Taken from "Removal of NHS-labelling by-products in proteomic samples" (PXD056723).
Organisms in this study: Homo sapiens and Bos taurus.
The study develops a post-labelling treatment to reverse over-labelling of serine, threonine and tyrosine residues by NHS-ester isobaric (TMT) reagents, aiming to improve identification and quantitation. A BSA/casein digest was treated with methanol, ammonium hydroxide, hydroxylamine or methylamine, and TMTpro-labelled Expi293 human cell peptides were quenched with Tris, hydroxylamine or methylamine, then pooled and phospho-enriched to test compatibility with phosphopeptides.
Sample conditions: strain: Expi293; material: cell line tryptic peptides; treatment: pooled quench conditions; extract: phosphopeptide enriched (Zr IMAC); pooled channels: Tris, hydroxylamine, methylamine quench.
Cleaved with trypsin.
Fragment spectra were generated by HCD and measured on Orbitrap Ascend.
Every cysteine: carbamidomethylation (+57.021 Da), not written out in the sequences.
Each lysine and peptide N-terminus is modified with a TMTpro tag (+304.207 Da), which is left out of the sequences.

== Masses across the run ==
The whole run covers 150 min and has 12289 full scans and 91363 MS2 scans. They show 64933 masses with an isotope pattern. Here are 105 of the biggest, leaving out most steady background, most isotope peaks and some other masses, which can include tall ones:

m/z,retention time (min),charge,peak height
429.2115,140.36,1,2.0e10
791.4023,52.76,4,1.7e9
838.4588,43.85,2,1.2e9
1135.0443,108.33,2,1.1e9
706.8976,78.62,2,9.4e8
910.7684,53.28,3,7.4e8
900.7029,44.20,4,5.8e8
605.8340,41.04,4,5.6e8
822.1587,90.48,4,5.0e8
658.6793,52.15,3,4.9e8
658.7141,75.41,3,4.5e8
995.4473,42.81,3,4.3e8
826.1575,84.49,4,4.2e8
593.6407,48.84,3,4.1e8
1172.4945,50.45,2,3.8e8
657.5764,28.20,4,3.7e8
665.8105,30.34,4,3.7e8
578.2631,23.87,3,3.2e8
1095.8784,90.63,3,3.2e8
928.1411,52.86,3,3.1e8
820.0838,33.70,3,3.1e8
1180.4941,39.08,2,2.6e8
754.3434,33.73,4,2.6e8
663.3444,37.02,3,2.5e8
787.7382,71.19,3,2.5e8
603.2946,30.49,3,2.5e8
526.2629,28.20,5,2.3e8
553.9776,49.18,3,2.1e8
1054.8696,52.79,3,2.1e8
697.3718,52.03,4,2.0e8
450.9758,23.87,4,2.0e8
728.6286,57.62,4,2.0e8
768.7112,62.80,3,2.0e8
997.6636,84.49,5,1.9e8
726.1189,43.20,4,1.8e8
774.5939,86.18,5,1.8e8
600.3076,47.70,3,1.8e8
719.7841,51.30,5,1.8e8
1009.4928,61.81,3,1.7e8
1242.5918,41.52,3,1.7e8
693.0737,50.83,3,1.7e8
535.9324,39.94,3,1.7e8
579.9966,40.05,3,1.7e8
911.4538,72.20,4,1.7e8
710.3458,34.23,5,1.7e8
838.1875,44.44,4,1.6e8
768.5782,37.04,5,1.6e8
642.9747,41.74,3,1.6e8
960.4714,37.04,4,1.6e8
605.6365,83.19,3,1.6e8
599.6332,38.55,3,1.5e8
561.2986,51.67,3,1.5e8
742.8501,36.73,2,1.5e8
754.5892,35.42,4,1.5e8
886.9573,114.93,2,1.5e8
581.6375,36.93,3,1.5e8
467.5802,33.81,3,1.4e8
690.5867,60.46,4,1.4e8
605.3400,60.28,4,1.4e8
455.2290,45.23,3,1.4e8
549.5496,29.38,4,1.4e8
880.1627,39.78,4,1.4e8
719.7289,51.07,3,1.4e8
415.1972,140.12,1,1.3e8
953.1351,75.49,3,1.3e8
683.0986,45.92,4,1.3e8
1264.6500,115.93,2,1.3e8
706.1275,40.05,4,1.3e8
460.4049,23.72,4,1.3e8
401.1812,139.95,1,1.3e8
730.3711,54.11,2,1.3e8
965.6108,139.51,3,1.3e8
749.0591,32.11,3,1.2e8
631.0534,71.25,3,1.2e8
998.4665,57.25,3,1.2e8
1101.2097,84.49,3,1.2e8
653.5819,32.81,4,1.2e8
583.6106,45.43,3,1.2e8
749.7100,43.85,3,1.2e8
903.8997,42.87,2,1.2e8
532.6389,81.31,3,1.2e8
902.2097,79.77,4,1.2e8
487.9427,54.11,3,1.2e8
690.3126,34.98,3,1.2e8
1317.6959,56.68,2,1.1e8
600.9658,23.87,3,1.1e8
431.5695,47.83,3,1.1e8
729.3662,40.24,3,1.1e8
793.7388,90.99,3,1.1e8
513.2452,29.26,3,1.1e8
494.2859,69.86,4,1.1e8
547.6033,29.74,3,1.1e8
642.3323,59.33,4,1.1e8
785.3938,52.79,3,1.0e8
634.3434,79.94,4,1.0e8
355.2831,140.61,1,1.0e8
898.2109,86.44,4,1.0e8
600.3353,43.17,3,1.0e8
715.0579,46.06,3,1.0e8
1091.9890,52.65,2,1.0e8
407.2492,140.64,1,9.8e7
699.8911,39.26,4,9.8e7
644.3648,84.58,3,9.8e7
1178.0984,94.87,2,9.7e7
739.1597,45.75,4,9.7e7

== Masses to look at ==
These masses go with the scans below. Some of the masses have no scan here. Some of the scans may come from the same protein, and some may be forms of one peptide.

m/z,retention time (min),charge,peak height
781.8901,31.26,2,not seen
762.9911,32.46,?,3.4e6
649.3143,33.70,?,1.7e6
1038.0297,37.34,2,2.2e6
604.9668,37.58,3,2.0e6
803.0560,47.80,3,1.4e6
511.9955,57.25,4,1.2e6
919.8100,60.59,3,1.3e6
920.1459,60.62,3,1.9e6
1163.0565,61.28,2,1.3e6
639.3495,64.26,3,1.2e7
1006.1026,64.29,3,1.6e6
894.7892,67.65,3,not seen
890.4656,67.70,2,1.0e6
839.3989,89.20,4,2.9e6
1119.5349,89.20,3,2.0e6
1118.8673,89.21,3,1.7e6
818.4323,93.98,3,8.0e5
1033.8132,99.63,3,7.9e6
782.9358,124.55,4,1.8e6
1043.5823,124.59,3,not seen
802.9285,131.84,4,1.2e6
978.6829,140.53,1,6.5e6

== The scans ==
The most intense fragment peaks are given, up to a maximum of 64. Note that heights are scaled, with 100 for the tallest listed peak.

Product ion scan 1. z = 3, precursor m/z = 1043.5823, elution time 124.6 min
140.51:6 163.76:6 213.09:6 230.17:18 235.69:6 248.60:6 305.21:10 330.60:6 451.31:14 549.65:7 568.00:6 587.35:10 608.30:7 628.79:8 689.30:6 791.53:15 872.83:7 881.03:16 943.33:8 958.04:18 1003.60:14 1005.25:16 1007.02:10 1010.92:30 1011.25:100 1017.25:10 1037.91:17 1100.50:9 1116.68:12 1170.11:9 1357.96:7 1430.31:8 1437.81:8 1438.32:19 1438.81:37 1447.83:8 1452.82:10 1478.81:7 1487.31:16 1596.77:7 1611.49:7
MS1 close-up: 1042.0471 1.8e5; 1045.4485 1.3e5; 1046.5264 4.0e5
Explained peaks:
  1011.25 prec-98(3+) M+1
  1010.92 prec-98(3+)
  958.04 b13-98(2+)
  1037.91 prec-17(3+)
  881.03 y10(2+)
  791.53 y4
  1003.60 y6
  451.31 y1
  1116.68 y7
  305.21 intact tag
  587.35 b3-18
  1007.02 b13(2+)
First choice: RGSS(+79.97)PGSLEIPKDLPDILNK
Confidence: 45%
Other contenders: RGS(+79.97)SPGSLEIPKDLPDILNK (30%); RGSSPGS(+79.97)LEIPKDLPDILNK (15%)
Too few site-determining ions to place the modification firmly.

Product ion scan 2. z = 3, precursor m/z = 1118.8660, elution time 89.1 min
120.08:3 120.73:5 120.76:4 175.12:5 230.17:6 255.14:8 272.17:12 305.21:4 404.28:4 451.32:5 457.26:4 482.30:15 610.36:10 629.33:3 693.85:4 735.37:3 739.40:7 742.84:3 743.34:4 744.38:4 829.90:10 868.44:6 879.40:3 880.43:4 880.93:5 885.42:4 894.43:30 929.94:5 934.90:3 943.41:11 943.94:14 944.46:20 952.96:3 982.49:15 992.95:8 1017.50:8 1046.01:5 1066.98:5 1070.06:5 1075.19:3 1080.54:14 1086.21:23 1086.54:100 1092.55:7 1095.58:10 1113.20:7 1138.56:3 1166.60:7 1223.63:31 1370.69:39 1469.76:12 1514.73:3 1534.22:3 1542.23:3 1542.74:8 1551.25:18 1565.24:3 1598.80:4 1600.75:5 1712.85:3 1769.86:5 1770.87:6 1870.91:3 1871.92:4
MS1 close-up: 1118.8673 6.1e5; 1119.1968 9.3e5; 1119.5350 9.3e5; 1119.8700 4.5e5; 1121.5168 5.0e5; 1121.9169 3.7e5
Explained peaks:
  1370.69 y12
  1223.63 y11
  894.43 b13-98(2+)
  1086.21 prec-98(3+)
  982.49 y8
  482.30 y4
  1469.76 y13
  272.17 y2
  943.41 b13(2+)
  1095.58 y9
  829.90 b12-98(2+)
  610.36 y5
  992.95 b14(2+)
  1017.50 b15-98(2+)
  255.14 y2-17
  1166.60 y10
  739.40 y6
  1113.20 prec-17(3+)
  1770.87 y16 M+1
  868.44 y7
  175.12 y1
  1046.01 b16-98(2+)
  1769.86 y16
  457.26 b5-98(2+)
  1598.80 y14
  693.85 b9-98(2+)
  1871.92 y17 M+1
  744.38 b10-98(2+)
  305.21 intact tag
  743.34 b9(2+) M+1
  404.28 b1
  742.84 b9(2+)
  629.33 b8-98(2+)
  1870.91 y17
  1712.85 y15
  934.90 b13-17(2+)
  120.08 immonium F
First choice: VRHFS(+79.97)QSEETGNEVFGALNEEQPLPR
Confidence: 95%
Other contenders: VRHFSQS(+79.97)EETGNEVFGALNEEQPLPR (5%)
Too few site-determining ions to place the modification firmly.

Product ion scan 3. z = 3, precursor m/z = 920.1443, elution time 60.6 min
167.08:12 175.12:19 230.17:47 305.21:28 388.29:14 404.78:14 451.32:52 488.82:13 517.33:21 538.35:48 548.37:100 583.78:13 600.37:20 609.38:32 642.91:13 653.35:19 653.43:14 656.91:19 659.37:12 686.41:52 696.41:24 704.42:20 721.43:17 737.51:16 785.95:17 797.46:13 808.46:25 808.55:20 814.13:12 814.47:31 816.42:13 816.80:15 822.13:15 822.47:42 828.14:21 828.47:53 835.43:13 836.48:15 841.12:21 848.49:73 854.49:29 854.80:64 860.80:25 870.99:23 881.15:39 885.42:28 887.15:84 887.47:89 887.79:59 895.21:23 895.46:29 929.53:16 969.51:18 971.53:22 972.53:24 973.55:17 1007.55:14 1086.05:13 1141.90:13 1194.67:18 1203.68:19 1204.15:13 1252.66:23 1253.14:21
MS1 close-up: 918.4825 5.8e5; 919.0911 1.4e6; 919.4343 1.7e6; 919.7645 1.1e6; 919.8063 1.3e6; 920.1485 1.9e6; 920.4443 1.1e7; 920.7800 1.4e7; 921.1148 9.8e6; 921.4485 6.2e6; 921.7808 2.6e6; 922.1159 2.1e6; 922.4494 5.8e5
Explained peaks:
  548.37 y2
  887.15 prec-98(3+)
  451.32 y1
  305.21 intact tag
  517.33 b5(2+)
  600.37 b7-98(2+)
  704.42 y4-98
  808.55 b2
  656.91 b8-98(2+)
  969.51 b13-18(2+)
  721.43 b9-98(2+)
  785.95 b10-98(2+)
  929.53 b13-98(2+)
  737.51 b1
  836.48 b11-98(2+)
  404.78 b2(2+)
  488.82 b4(2+)
First choice: KAPAGPS(+79.97)LEETSVSS(+79.97)PK as its M+1 isotope
Confidence: 70%
Other contenders: KAPAGPS(+79.97)LEETSVS(+79.97)SPK as its M+1 isotope (15%); none of these (15%)
Too few site-determining ions to place the modification firmly.

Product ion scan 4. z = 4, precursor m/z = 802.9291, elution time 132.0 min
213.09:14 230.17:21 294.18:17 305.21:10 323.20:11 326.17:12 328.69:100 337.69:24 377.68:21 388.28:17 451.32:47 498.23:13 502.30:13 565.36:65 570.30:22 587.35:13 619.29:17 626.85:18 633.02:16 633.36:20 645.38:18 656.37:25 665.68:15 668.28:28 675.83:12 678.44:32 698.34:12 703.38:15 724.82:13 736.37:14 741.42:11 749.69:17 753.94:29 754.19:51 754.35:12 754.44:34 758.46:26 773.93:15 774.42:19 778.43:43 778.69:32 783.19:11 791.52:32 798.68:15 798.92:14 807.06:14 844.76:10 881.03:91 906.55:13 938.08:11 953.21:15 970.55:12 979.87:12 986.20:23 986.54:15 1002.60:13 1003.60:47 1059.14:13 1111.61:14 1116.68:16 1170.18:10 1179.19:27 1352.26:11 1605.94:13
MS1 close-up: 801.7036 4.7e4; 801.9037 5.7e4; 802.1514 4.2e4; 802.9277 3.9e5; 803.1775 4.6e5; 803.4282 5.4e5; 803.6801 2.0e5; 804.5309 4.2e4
Explained peaks:
  881.03 y10(2+)
  565.36 y2
  1003.60 y6
  451.32 y1
  778.43 prec-98(4+)
  791.52 y4
  678.44 y3
  778.69 prec-98(4+) M+1
  668.28 b9(2+)
  1179.19 y16(2+)
  758.46 int. IPKD
  377.68 b4-98(2+)
  645.38 int. PKD
  294.18 b3-98(2+)
  619.29 b9-98(2+)
  1116.68 y7
  798.68 prec-17(4+)
  798.92 prec-17(4+) M+1
  213.09 int. PD
  498.23 b7-98(2+)
  724.82 b10(2+)
  906.55 y5
  587.35 b3-98
  502.30 y6(2+)
  754.35 b4-98
  698.34 b13(3+)
  970.55 int. PKDLPD
  326.17 int. DLP
  675.83 b10-98(2+)
  1170.18 y16-18(2+)
  305.21 intact tag
First choice: RGS(+79.97)S(+79.97)PGSLEIPKDLPDILNK
Confidence: 85%
Other contenders: RGS(+79.97)SPGS(+79.97)LEIPKDLPDILNK (10%)
Too few site-determining ions to place the modification firmly.

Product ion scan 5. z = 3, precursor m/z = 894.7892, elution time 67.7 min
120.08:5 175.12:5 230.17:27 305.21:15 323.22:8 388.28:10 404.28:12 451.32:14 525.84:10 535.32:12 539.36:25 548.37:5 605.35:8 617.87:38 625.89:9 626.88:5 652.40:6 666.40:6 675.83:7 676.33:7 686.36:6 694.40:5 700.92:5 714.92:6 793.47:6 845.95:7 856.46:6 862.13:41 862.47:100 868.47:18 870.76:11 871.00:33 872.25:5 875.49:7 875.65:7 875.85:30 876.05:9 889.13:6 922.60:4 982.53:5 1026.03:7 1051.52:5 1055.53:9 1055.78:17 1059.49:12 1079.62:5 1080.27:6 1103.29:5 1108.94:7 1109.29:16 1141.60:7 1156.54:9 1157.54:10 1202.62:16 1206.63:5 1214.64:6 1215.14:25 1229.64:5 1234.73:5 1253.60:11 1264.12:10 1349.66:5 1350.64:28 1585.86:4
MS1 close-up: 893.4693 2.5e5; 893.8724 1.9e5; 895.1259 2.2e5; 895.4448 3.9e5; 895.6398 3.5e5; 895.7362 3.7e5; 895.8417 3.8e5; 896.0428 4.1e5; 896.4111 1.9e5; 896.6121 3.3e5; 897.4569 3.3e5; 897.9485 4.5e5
Explained peaks:
  862.47 prec-98(3+) M+1
  862.13 prec-98(3+)
  617.87 b6-98(2+)
  1350.64 y14
  305.21 intact tag
  535.32 b2
  404.28 b1
  1059.49 y11
  1253.60 y13
  1157.54 y12 M+1
  1156.54 y12
  676.33 y14(2+) M+1
  675.83 y14(2+)
  714.92 b8-98(2+)
  666.40 b7-98(2+)
  889.13 prec-17(3+)
  175.12 y1
  1234.73 b6-98
First choice: VMPTKS(+79.97)PPPPGGGNLGMNSR
Confidence: 85%
Other contenders: none of these (15%)

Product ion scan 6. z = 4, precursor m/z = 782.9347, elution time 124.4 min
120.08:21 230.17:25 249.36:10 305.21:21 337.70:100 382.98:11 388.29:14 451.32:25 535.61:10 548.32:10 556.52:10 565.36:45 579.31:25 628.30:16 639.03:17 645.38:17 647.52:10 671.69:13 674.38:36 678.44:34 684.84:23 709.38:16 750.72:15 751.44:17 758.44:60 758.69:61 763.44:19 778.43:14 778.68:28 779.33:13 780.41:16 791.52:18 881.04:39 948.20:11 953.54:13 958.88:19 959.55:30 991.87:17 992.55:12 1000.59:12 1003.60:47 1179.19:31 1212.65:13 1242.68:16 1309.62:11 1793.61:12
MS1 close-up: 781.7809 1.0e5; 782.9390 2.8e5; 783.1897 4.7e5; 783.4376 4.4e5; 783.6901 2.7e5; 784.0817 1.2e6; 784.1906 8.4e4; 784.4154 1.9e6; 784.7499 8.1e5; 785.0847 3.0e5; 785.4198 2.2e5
Compared with scan 4, the neutral mass is about 79.98 Da lighter. Shared peaks include scan 4's y1, y2, y3, y4, y6, y10(2+) and y16(2+). Shifted by that mass, divided by the ion's charge: scan 4's b9(2+) to 628.30, b10(2+) to 684.84, b13(3+) to 671.69.
Explained peaks:
  337.70 b4-98(2+)
  758.69 prec-98(4+) M+1
  758.44 prec-98(4+)
  1003.60 y6
  565.36 y2
  881.04 y10(2+)
  674.38 b4-98
  678.44 y3
  1179.19 y16(2+)
  778.68 prec-17(4+)
  579.31 b9-98(2+)
  451.32 y1
  684.84 b10(2+)
  305.21 intact tag
  791.52 y4
  645.38 int. PKD
  709.38 b14(3+)
  628.30 b9(2+)
  778.43 prec-18(4+)
  671.69 b13(3+)
First choice: RGSS(+79.97)PGSLEIPKDLPDILNK
Confidence: 85%
Other contenders: none of these (15%)

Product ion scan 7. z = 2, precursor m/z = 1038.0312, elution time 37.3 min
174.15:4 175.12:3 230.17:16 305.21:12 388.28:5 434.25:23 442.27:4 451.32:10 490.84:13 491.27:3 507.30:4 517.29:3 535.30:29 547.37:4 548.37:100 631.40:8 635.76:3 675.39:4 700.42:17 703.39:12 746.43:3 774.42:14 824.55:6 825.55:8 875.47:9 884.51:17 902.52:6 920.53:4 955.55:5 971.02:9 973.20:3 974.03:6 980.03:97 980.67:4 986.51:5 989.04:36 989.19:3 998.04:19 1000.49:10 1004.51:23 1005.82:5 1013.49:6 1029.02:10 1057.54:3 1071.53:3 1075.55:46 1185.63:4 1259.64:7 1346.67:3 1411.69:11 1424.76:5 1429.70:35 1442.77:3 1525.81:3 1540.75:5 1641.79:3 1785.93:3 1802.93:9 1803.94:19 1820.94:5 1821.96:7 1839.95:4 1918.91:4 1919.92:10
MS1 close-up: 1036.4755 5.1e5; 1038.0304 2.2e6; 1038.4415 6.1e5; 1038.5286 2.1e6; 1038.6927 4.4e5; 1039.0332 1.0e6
Explained peaks:
  548.37 y2
  1075.55 b8
  989.04 prec-98(2+)
  1429.70 b12-98
  535.30 b2
  434.25 b1
  1004.51 b7
  774.42 b5
  703.39 b4
  305.21 intact tag
  1000.49 y6
  451.32 y1
  1029.02 prec-18(2+)
  875.47 b6
  631.40 y3-98
  1259.64 b10
  902.52 y6-98
  1540.75 y12
  986.51 b7-18
  507.30 a2
  675.39 a4
  1057.54 b8-18
  746.43 a5
  1071.53 y7
  1442.77 y12-98
  517.29 b2-18
  1641.79 y13
  1346.67 b11
First choice: ETPAATEAPSST(+79.97)PK
Confidence: 98%

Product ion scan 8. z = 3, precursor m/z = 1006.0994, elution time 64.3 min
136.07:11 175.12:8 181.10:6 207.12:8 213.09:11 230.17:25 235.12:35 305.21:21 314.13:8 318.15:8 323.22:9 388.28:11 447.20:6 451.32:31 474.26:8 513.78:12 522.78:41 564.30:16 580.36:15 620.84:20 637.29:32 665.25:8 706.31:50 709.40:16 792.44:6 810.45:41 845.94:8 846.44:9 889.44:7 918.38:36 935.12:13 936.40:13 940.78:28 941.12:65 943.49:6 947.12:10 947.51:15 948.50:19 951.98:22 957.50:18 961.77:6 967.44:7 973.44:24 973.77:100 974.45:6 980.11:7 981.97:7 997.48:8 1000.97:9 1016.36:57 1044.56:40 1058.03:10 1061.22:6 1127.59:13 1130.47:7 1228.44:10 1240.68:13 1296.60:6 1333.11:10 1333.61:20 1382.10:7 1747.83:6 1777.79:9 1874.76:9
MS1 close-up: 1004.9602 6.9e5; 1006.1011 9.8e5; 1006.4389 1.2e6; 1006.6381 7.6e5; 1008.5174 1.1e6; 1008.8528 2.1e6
Explained peaks:
  1016.36 b6
  706.31 b4-98
  810.45 y4
  522.78 y6(2+)
  1044.56 y6
  918.38 b6-98
  235.12 int. PH
  637.29 b3
  451.32 y1
  973.44 prec-98(3+)
  951.98 y14-98(2+)
  305.21 intact tag
  620.84 y8-98(2+)
  709.40 y3
  564.30 y7-98(2+)
  580.36 y2
  947.51 y5
  1127.59 y7-98
  1240.68 y8-98
  513.78 y6-18(2+)
  213.09 int. PD
  136.07 immonium Y
  1058.03 y16-98(2+)
  1228.44 b8
  846.44 y12-98(2+) M+1
  1874.76 b14-98
  1000.97 y14(2+)
  314.13 int. PDT
  207.12 int. PH-28
  845.94 y12-98(2+)
  474.26 y5(2+)
  1130.47 b8-98
First choice: GCDS(+79.97)PDPDTSYVLT(+79.97)PHTEEK
Confidence: 99%

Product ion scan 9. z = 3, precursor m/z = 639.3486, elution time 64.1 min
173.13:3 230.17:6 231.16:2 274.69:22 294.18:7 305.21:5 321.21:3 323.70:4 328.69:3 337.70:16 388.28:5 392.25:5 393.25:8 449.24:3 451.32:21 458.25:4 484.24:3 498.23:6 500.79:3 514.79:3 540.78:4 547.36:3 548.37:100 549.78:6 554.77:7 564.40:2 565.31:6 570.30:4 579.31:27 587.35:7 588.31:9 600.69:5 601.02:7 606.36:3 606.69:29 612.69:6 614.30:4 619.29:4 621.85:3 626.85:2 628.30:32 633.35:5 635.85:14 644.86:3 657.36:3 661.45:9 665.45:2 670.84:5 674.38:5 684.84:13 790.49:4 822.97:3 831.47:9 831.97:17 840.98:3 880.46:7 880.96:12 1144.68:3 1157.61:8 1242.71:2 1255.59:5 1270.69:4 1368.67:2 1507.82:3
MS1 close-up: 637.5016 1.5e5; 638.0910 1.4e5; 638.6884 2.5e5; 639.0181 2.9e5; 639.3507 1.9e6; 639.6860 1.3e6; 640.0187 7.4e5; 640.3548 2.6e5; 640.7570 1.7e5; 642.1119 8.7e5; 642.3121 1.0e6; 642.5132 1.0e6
Relative to scan 6, this peptide measures about 1212.69 Da lighter. The peaks in common include that scan's b9(2+), b10(2+) and y1. Moved by the same mass, divided by the ion's charge: scan 6's y10(2+) to 274.69 (y2(2+) here).
Explained peaks:
  548.37 y2
  628.30 b9(2+)
  606.69 prec-98(3+)
  579.31 b9-98(2+)
  274.69 y2(2+)
  451.32 y1
  337.70 b4-98(2+)
  635.85 b10-98(2+)
  684.84 b10(2+)
  661.45 y3
  1157.61 b9-98
  294.18 b3-98(2+)
  554.77 b8-18(2+)
  587.35 b3-98
  498.23 b7-18(2+)
  1255.59 b9
  305.21 intact tag
  633.35 prec-18(3+)
  674.38 b4-98
  790.49 y4
  1270.69 b10-98
  619.29 b9-18(2+)
  458.25 b7-98(2+)
  514.79 b8-98(2+)
  1144.68 y8
  484.24 int. PGSLE
  1368.67 b10
  231.16 b1(2+)
First choice: RGS(+79.97)SPGSLEIPK
Confidence: 80%
Other contenders: RGSS(+79.97)PGSLEIPK (20%)
Too few site-determining ions to place the modification firmly.

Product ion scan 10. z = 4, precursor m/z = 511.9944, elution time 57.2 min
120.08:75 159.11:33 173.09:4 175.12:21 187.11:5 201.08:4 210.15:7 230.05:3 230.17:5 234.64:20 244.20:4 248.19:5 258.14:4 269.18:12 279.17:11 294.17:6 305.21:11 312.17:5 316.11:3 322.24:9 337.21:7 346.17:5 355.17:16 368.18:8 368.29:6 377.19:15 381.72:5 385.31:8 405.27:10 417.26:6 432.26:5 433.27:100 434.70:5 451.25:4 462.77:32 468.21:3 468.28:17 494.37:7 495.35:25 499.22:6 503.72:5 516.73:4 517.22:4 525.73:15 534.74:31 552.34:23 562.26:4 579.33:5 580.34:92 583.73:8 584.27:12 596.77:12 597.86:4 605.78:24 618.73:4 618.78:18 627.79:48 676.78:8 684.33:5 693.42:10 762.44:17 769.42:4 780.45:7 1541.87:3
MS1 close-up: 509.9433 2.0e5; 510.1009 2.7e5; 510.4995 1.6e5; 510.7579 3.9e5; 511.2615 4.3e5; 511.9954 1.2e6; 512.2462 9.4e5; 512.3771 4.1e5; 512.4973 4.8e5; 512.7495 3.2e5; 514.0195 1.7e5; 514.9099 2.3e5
Explained peaks:
  433.27 b1
  580.34 b2
  120.08 immonium F
  627.79 y11-98(2+)
  159.11 int. SV-28
  534.74 y9-98(2+)
  552.34 a2
  175.12 y1
  234.64 y3(2+)
  762.44 b4-18
  468.28 y3
  377.19 y6-98(2+)
  584.27 y10-98(2+)
  305.21 intact tag
  693.42 b3
  405.27 a1
  676.78 y11(2+)
  583.73 y9(2+)
  780.45 b4
  294.17 int. HR
  499.22 y8-98(2+)
  187.11 int. SV
  434.70 y7-98(2+)
  684.33 y12-98(2+)
  258.14 int. SVA
  201.08 int. AE
  451.25 y3-17
  173.09 int. AE-28
  316.11 int. AED
First choice: QFLSVAEDTS(+79.97)DHRR
Confidence: 65%
Other contenders: QFLSVAEDT(+79.97)SDHRR (30%)
Too few site-determining ions to place the modification firmly.

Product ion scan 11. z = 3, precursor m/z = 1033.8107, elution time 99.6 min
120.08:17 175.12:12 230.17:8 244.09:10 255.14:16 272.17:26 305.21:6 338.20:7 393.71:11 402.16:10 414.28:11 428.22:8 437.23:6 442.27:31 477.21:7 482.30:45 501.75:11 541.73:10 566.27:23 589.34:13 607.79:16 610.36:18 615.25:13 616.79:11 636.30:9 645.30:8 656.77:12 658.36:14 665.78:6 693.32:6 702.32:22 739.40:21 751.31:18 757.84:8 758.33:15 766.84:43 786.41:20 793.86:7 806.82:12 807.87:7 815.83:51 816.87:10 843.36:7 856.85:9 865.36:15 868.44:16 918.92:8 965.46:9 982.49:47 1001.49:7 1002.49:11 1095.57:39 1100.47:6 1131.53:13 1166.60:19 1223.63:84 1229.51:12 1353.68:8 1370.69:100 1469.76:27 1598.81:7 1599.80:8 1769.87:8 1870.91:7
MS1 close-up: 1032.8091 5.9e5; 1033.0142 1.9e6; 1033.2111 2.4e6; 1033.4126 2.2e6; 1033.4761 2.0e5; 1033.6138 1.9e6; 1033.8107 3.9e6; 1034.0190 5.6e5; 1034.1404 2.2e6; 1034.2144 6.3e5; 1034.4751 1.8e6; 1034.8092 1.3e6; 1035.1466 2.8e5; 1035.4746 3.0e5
Against scan 2, this peptide measures about 255.17 Da lighter. Shared peaks include scan 2's y9, y10, y11, y12, y13, y14, y16 and y17. Moved by the same mass, divided by the ion's charge: scan 2's b9(2+) to 615.25 (b7(2+) here), b13(2+) to 815.83 (b11(2+) here), b14(2+) to 865.36 (b12(2+) here).
Explained peaks:
  1370.69 y12
  1223.63 y11
  815.83 b11(2+)
  982.49 y8
  482.30 y4
  766.84 b11-98(2+)
  1095.57 y9
  442.27 b1
  1469.76 y13
  272.17 y2
  566.27 b7-98(2+)
  702.32 b10-98(2+)
  739.40 y6
  786.41 b4-98
  1166.60 y10
  610.36 y5
  751.31 b10(2+)
  120.08 immonium F
  255.14 y2-17
  868.44 y7
  865.36 b12(2+)
  658.36 b3-98
  589.34 b2
  615.25 b7(2+)
  1131.53 b7-98
  175.12 y1
  656.77 b8-18(2+)
  1229.51 b7
  806.82 b11-18(2+)
  1002.49 b6-98
  616.79 b8-98(2+)
  393.71 b4-98(2+)
  414.28 a1
  501.75 b6-98(2+)
  244.09 int. NE
  541.73 b6-18(2+)
  402.16 int. ETGN
  856.85 b12-17(2+)
  965.46 y8-17
  1353.68 y12-17
  645.30 b9-98(2+)
  1599.80 y14 M+1
  1769.87 y16
  1598.81 y14
  1870.91 y17
  477.21 b5-18(2+)
  305.21 intact tag
  437.23 b5-98(2+)
  1100.47 b6
  665.78 b8(2+)
First choice: HFS(+79.97)QSEETGNEVFGALNEEQPLPR
Confidence: 95%

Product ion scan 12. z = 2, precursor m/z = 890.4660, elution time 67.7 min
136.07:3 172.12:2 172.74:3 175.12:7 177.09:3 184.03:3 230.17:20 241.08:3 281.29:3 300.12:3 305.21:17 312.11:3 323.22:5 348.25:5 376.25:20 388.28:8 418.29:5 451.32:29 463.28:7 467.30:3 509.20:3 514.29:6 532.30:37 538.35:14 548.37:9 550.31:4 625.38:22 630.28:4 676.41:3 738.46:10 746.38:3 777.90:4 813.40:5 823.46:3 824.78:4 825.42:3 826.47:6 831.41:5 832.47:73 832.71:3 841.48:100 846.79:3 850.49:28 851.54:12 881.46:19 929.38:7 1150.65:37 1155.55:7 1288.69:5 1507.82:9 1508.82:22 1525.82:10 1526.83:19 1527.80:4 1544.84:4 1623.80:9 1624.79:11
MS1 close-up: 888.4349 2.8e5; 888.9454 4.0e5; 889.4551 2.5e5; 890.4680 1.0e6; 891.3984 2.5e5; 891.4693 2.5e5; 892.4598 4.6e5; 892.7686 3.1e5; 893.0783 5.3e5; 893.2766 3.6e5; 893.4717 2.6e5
Explained peaks:
  841.48 prec-98(2+)
  1150.65 y8
  532.30 b3-98
  451.32 y1
  625.38 y3
  376.25 b1
  881.46 prec-18(2+)
  305.21 intact tag
  538.35 y2
  851.54 y5
  738.46 y4
  1155.55 b8
  929.38 b6
  463.28 b2
  348.25 a1
  831.41 b6-98
  630.28 b3
  300.12 int. PSD
First choice: ASS(+79.97)PSDIISSK
Confidence: 98%

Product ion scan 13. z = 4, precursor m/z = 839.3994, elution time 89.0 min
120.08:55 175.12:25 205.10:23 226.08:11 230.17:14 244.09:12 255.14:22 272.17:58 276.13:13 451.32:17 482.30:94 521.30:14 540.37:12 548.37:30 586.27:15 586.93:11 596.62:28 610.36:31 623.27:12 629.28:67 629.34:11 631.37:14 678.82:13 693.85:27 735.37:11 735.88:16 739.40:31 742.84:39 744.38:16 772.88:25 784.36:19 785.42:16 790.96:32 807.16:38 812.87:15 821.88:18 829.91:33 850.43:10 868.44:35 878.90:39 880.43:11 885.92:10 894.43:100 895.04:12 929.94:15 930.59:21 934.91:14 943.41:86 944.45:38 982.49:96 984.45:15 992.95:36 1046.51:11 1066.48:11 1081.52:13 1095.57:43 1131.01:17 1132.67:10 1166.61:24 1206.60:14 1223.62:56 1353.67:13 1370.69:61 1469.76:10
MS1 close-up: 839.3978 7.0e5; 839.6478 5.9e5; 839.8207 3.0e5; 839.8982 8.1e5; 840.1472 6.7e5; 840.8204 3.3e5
The same neutral mass as scan 2, in a different charge state and at about the same time. The peaks in common include scan 2's y6, y7, y8, y9, y10, y11, y12 and y13.
Explained peaks:
  894.43 b13-98(2+)
  982.49 y8
  482.30 y4
  943.41 b13(2+)
  629.28 b13(3+)
  1370.69 y12
  272.17 y2
  1223.62 y11
  120.08 immonium F
  1095.57 y9
  742.84 b9(2+)
  878.90 b12(2+)
  992.95 b14(2+)
  868.44 y7
  829.91 b12-98(2+)
  610.36 y5
  739.40 y6
  693.85 b9-98(2+)
  175.12 y1
  772.88 b11-98(2+)
  1166.61 y10
  205.10 int. FG
  255.14 y2-17
  784.36 b10-18(2+)
  821.88 b11(2+)
  744.38 b10-98(2+)
  586.27 b12(3+)
  812.87 b11-18(2+)
  934.91 b13-17(2+)
  521.30 b6-98(2+)
  1206.60 y11-17
  1081.52 b17-98(2+)
  276.13 int. FGA
  1353.67 y12-17
  244.09 int. NE
  226.08 int. NE-18
  1066.48 b15(2+)
  629.34 b8-98(2+)
  1469.76 y13
  850.43 y7-18
First choice: VRHFS(+79.97)QSEETGNEVFGALNEEQPLPR
Confidence: 95%
Other contenders: VRHFSQS(+79.97)EETGNEVFGALNEEQPLPR (5%)
Too few site-determining ions to place the modification firmly.

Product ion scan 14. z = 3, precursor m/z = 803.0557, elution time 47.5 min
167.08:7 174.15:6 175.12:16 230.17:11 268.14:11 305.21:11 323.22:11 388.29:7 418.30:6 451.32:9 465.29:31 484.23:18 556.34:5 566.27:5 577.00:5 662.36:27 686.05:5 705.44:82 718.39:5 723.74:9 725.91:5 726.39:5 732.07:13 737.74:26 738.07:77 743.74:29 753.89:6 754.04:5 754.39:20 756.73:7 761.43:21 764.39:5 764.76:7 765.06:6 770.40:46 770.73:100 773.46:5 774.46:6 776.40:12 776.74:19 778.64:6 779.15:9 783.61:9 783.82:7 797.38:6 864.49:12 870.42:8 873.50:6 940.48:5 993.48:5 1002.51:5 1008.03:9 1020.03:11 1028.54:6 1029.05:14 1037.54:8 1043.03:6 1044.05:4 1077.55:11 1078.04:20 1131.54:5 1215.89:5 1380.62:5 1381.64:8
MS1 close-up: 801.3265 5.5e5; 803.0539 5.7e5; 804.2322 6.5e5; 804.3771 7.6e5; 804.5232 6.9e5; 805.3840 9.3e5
Explained peaks:
  175.12 y1
  305.21 intact tag
  797.38 prec-17(3+)
  873.50 y7
  566.27 y9(2+)
  1131.54 y9
  1002.51 y8
First choice: GMMPPLSEEEELELNTQR
Confidence: 35%
Other contenders: none of these (65%)

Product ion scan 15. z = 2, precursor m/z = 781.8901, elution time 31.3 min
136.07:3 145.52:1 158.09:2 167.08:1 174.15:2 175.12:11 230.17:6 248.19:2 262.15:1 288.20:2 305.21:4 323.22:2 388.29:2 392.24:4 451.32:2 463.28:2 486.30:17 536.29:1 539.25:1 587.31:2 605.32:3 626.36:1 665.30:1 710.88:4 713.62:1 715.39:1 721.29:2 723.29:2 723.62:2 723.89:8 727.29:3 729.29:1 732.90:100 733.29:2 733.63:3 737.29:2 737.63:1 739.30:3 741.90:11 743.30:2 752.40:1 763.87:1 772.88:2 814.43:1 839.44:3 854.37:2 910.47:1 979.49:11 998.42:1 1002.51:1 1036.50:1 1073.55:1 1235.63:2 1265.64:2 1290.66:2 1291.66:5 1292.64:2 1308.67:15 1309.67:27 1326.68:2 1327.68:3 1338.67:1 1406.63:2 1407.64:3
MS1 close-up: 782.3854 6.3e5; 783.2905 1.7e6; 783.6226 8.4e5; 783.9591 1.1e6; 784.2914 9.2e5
Explained peaks:
  732.90 prec-98(2+)
  486.30 y4
  979.49 b8-98
  175.12 y1
  392.24 b1
  305.21 intact tag
  839.44 b6
  772.88 prec-18(2+)
  158.09 y1-17
  463.28 b2
  288.20 y2
  814.43 y8-98
  1073.55 y11-98
  1002.51 y10-98
  626.36 y6-98
  752.40 b5
  910.47 b7
First choice: SATSTSAS(+79.97)PTLR
Confidence: 99%

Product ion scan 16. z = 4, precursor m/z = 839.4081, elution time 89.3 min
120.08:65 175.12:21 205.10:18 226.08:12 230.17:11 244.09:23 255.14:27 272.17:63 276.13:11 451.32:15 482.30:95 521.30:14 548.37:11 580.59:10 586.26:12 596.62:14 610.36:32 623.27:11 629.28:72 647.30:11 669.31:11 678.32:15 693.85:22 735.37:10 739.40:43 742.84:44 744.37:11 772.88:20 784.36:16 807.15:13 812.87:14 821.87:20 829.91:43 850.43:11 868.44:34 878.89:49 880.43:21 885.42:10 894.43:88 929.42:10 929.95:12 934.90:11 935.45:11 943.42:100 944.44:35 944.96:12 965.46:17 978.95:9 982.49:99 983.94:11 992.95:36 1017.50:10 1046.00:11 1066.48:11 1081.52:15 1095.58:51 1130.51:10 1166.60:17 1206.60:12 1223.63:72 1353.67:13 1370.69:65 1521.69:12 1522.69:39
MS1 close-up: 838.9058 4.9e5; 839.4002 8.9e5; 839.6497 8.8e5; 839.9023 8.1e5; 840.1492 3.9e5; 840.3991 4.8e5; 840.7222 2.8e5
Same neutral mass as scan 2, at another charge and at about the same time. The peaks in common include scan 2's y5, y6, y7, y8, y9, y10, y11 and y12.
Explained peaks:
  943.42 b13(2+)
  982.49 y8
  482.30 y4
  894.43 b13-98(2+)
  1223.63 y11
  629.28 b13(3+)
  1370.69 y12
  120.08 immonium F
  272.17 y2
  1095.58 y9
  878.89 b12(2+)
  742.84 b9(2+)
  739.40 y6
  829.91 b12-98(2+)
  992.95 b14(2+)
  868.44 y7
  610.36 y5
  255.14 y2-17
  244.09 int. NE
  693.85 b9-98(2+)
  175.12 y1
  821.87 b11(2+)
  772.88 b11-98(2+)
  205.10 int. FG
  1166.60 y10
  965.46 y8-17
  784.36 b10-18(2+)
  1081.52 b17-98(2+)
  678.32 b8(2+)
  521.30 b6-98(2+)
  812.87 b11-18(2+)
  1353.67 y12-17
  226.08 int. NE-18
  1206.60 y11-17
  586.26 b12(3+)
  934.90 b13-17(2+)
  276.13 int. FGA
  850.43 y7-18
  1046.00 b16-98(2+)
  983.94 b14-18(2+)
  669.31 b8-18(2+)
  744.37 b10-98(2+)
  1066.48 b15(2+)
  1130.51 b17(2+)
  1017.50 b15-98(2+)
First choice: VRHFS(+79.97)QSEETGNEVFGALNEEQPLPR
Confidence: 95%

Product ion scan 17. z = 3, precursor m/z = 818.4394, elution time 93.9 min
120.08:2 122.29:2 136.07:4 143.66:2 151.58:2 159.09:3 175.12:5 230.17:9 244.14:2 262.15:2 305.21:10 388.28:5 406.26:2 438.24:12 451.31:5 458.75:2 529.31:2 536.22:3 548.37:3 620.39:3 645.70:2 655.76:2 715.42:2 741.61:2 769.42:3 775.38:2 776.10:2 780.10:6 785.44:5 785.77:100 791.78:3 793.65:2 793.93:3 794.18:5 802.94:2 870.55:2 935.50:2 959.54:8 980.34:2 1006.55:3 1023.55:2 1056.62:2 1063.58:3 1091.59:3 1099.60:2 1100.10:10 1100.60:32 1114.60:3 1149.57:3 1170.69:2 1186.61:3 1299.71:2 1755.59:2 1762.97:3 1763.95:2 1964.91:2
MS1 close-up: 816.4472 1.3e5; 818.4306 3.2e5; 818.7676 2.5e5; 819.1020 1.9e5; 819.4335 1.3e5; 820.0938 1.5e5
Explained peaks:
  785.77 prec-98(3+)
  438.24 y4-98
  305.21 intact tag
  959.54 b12(2+)
  175.12 y1
  136.07 immonium Y
  1186.61 b9
  159.09 immonium W
  620.39 b3
  536.22 y4
  1023.55 b8
  1056.62 y6-98
  406.26 b1
  1299.71 b10
  244.14 y2-98
  870.55 y5-98
First choice: TLTTGSSAYLWKPPS(+79.97)R
Confidence: 99%

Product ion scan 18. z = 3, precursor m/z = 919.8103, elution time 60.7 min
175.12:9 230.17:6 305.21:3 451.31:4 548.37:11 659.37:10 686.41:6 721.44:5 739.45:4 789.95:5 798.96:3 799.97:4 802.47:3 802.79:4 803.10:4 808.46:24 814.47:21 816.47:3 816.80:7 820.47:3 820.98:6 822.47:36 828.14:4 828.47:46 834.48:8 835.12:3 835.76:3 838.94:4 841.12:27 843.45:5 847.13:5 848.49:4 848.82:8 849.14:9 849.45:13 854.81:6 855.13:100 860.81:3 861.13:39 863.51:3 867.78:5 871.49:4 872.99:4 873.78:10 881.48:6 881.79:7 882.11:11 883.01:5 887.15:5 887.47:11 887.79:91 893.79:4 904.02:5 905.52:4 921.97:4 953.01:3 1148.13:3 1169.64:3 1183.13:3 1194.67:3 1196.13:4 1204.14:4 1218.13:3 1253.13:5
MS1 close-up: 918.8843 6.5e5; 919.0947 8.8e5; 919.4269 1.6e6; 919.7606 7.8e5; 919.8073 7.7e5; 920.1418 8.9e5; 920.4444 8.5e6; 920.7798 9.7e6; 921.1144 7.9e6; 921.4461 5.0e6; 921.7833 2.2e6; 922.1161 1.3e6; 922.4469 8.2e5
Explained peaks:
  548.37 y2
  721.44 b9-98(2+)
  887.15 prec-98(3+)
  451.31 y1
  305.21 intact tag
First choice: KAPAGPS(+79.97)LEETSVSS(+79.97)PK
Confidence: 20%
Other contenders: KAPAGPS(+79.97)LEETSVS(+79.97)SPK (10%); PFRERSLS(+79.97)TLTPRPTPAHGPR (10%); KAPAGPS(+79.97)LEETS(+79.97)VSSPK (5%); none of these (55%)

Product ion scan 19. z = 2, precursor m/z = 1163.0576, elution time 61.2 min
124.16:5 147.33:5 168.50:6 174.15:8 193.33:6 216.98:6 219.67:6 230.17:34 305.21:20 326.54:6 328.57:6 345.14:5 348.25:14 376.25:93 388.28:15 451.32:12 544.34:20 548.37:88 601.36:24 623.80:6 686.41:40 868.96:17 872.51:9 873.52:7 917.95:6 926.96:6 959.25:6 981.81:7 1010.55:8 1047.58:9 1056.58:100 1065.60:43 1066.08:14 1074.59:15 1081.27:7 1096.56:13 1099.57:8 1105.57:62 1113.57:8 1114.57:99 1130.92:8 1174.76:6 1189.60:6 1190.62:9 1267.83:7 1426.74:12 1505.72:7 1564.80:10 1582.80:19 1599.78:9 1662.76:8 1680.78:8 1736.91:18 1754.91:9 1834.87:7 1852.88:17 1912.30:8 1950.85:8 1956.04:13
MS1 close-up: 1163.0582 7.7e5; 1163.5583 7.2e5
Explained peaks:
  376.25 b1
  548.37 y2
  601.36 b4
  305.21 intact tag
  544.34 b3
  348.25 a1
  451.32 y1
  1505.72 b12-18
First choice: APAGPS(+79.97)LEETSVSS(+79.97)PK
Confidence: 30%
Other contenders: APAGPSLEET(+79.97)SVSS(+79.97)PK (15%); APAGPSLEETS(+79.97)VSS(+79.97)PK (15%); APAGPSLEETSVS(+79.97)S(+79.97)PK (10%); none of these (30%)
Too few site-determining ions to place the modification firmly.

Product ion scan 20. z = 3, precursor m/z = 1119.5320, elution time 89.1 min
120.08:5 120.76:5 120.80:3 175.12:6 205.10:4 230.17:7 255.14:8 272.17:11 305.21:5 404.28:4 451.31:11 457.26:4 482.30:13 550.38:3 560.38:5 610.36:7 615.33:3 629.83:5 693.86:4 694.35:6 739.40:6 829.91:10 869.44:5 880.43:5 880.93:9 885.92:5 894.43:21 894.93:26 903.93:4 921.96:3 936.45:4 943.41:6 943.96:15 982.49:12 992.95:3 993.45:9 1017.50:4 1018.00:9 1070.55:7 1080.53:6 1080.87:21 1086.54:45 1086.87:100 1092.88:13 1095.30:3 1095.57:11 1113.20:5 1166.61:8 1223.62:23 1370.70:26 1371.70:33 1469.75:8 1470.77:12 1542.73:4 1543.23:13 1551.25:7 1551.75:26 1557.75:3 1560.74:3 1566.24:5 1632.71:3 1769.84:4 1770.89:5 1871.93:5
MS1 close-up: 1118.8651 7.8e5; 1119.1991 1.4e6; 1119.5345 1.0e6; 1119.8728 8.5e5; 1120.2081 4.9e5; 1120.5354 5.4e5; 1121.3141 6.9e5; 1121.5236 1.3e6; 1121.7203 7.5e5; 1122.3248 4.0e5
Explained peaks:
  1371.70 y12 M+1
  1370.70 y12
  894.93 b13-98(2+) M+1
  1223.62 y11
  894.43 b13-98(2+)
  943.96 b14-98(2+)
  482.30 y4
  982.49 y8
  1095.57 y9
  272.17 y2
  829.91 b12-98(2+)
  1018.00 b15-98(2+) M+1
  993.45 b14(2+) M+1
  1166.61 y10
  255.14 y2-17
  1469.75 y13
  610.36 y5
  943.41 b13(2+)
  175.12 y1
  739.40 y6
  694.35 b9-98(2+) M+1
  560.38 b2
  120.08 immonium F
  305.21 intact tag
  693.86 b9-98(2+)
  404.28 b1
  457.26 b5-98(2+)
  1017.50 b15-98(2+)
  992.95 b14(2+)
First choice: VRHFS(+79.97)QSEETGNEVFGALNEEQPLPR as its M+2 isotope
Confidence: 90%
Other contenders: VRHFSQS(+79.97)EETGNEVFGALNEEQPLPR as its M+2 isotope (5%)
Too few site-determining ions to place the modification firmly.

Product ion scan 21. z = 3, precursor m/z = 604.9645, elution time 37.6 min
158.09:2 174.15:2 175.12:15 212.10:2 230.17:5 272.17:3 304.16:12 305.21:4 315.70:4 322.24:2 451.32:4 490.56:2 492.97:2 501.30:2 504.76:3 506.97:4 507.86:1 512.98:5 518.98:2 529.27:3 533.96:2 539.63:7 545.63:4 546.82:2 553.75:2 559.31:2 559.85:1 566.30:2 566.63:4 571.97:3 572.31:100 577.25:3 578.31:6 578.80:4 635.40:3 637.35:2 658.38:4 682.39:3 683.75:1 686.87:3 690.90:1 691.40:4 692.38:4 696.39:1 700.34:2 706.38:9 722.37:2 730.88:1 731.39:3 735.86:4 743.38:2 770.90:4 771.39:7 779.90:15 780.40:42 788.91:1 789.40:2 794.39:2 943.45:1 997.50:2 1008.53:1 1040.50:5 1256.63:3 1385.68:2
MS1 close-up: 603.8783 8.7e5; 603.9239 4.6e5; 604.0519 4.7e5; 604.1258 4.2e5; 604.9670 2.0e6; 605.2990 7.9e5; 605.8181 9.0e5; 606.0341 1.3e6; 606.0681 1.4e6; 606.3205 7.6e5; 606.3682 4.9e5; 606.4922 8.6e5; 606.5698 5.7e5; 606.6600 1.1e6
Explained peaks:
  572.31 prec-98(3+)
  175.12 y1
  304.16 y2
  706.38 b11-98(2+)
  1040.50 y9-17
  658.38 b4-98
  770.90 b12-98(2+)
  578.80 y10(2+)
  305.21 intact tag
  529.27 y9(2+)
  577.25 y5
  559.31 b3-98
  212.10 int. PN
  158.09 y1-17
  943.45 y8-17
First choice: NAS(+79.97)VPNLRGSEER
Confidence: 85%
Other contenders: none of these (15%)

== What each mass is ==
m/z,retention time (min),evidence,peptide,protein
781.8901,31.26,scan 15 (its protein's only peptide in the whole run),SATSTSAS(+79.97)PTLR,DNAJC6 (rests on one peptide)
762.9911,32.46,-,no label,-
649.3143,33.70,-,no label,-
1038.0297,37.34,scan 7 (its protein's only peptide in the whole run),ETPAATEAPSST(+79.97)PK,BASP1 (rests on one peptide)
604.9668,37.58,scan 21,NAS(+79.97)VPNLRGSEER,MTFR1L
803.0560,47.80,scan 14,GMMPPLSEEEELELNTQR (only a guess),"MEF2A, if the peptide is right"
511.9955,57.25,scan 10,QFLSVAEDTS(+79.97)DHRR (site uncertain),HEATR6
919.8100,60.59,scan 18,KAPAGPS(+79.97)LEETSVSS(+79.97)PK (only a guess),"HEATR6, if the peptide is right"
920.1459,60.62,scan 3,KAPAGPS(+79.97)LEETSVSS(+79.97)PK as its M+1 isotope (site uncertain),HEATR6
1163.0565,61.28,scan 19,APAGPS(+79.97)LEETSVSS(+79.97)PK (only a guess),"HEATR6, if the peptide is right"
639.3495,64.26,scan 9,RGS(+79.97)SPGSLEIPK (site uncertain),RALGAPA1
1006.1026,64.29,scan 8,GCDS(+79.97)PDPDTSYVLT(+79.97)PHTEEK,MEF2A
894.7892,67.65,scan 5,VMPTKS(+79.97)PPPPGGGNLGMNSR,MEF2A
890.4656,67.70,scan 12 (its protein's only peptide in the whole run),ASS(+79.97)PSDIISSK,ZNF608 (rests on one peptide)
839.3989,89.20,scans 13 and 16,VRHFS(+79.97)QSEETGNEVFGALNEEQPLPR,RALGAPA1
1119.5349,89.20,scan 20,VRHFS(+79.97)QSEETGNEVFGALNEEQPLPR as its M+2 isotope (site uncertain),RALGAPA1
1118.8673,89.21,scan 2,VRHFS(+79.97)QSEETGNEVFGALNEEQPLPR (site uncertain),RALGAPA1
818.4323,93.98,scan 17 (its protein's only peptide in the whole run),TLTTGSSAYLWKPPS(+79.97)R,FYCO1 (rests on one peptide)
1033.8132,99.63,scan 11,HFS(+79.97)QSEETGNEVFGALNEEQPLPR,RALGAPA1
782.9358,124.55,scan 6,RGSS(+79.97)PGSLEIPKDLPDILNK,RALGAPA1
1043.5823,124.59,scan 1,RGSS(+79.97)PGSLEIPKDLPDILNK (site uncertain),RALGAPA1
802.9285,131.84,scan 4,RGS(+79.97)S(+79.97)PGSLEIPKDLPDILNK (site uncertain),RALGAPA1
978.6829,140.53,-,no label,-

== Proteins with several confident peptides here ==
- Scans 1, 2, 4, 6, 9, 11, 13, 16 and 20: 4 peptides of Ral GTPase-activating protein subunit alpha-1 (RALGAPA1, Q6GYQ0). These scans cover residues 769-794 and 858-877 of its 2036 residues.
- Scans 3 and 10: 2 peptides of HEAT repeat-containing protein 6 (HEATR6, Q6AI08). These scans cover residues 490-503 and 629-645 of its 1181 residues. Scans 18 and 19 may belong here too.
- Scans 5 and 8: 2 peptides of Myocyte-specific enhancer factor 2A (MEF2A, Q02078). These scans cover residues 95-114 and 250-269 of its 507 residues. Scan 14 may belong here too.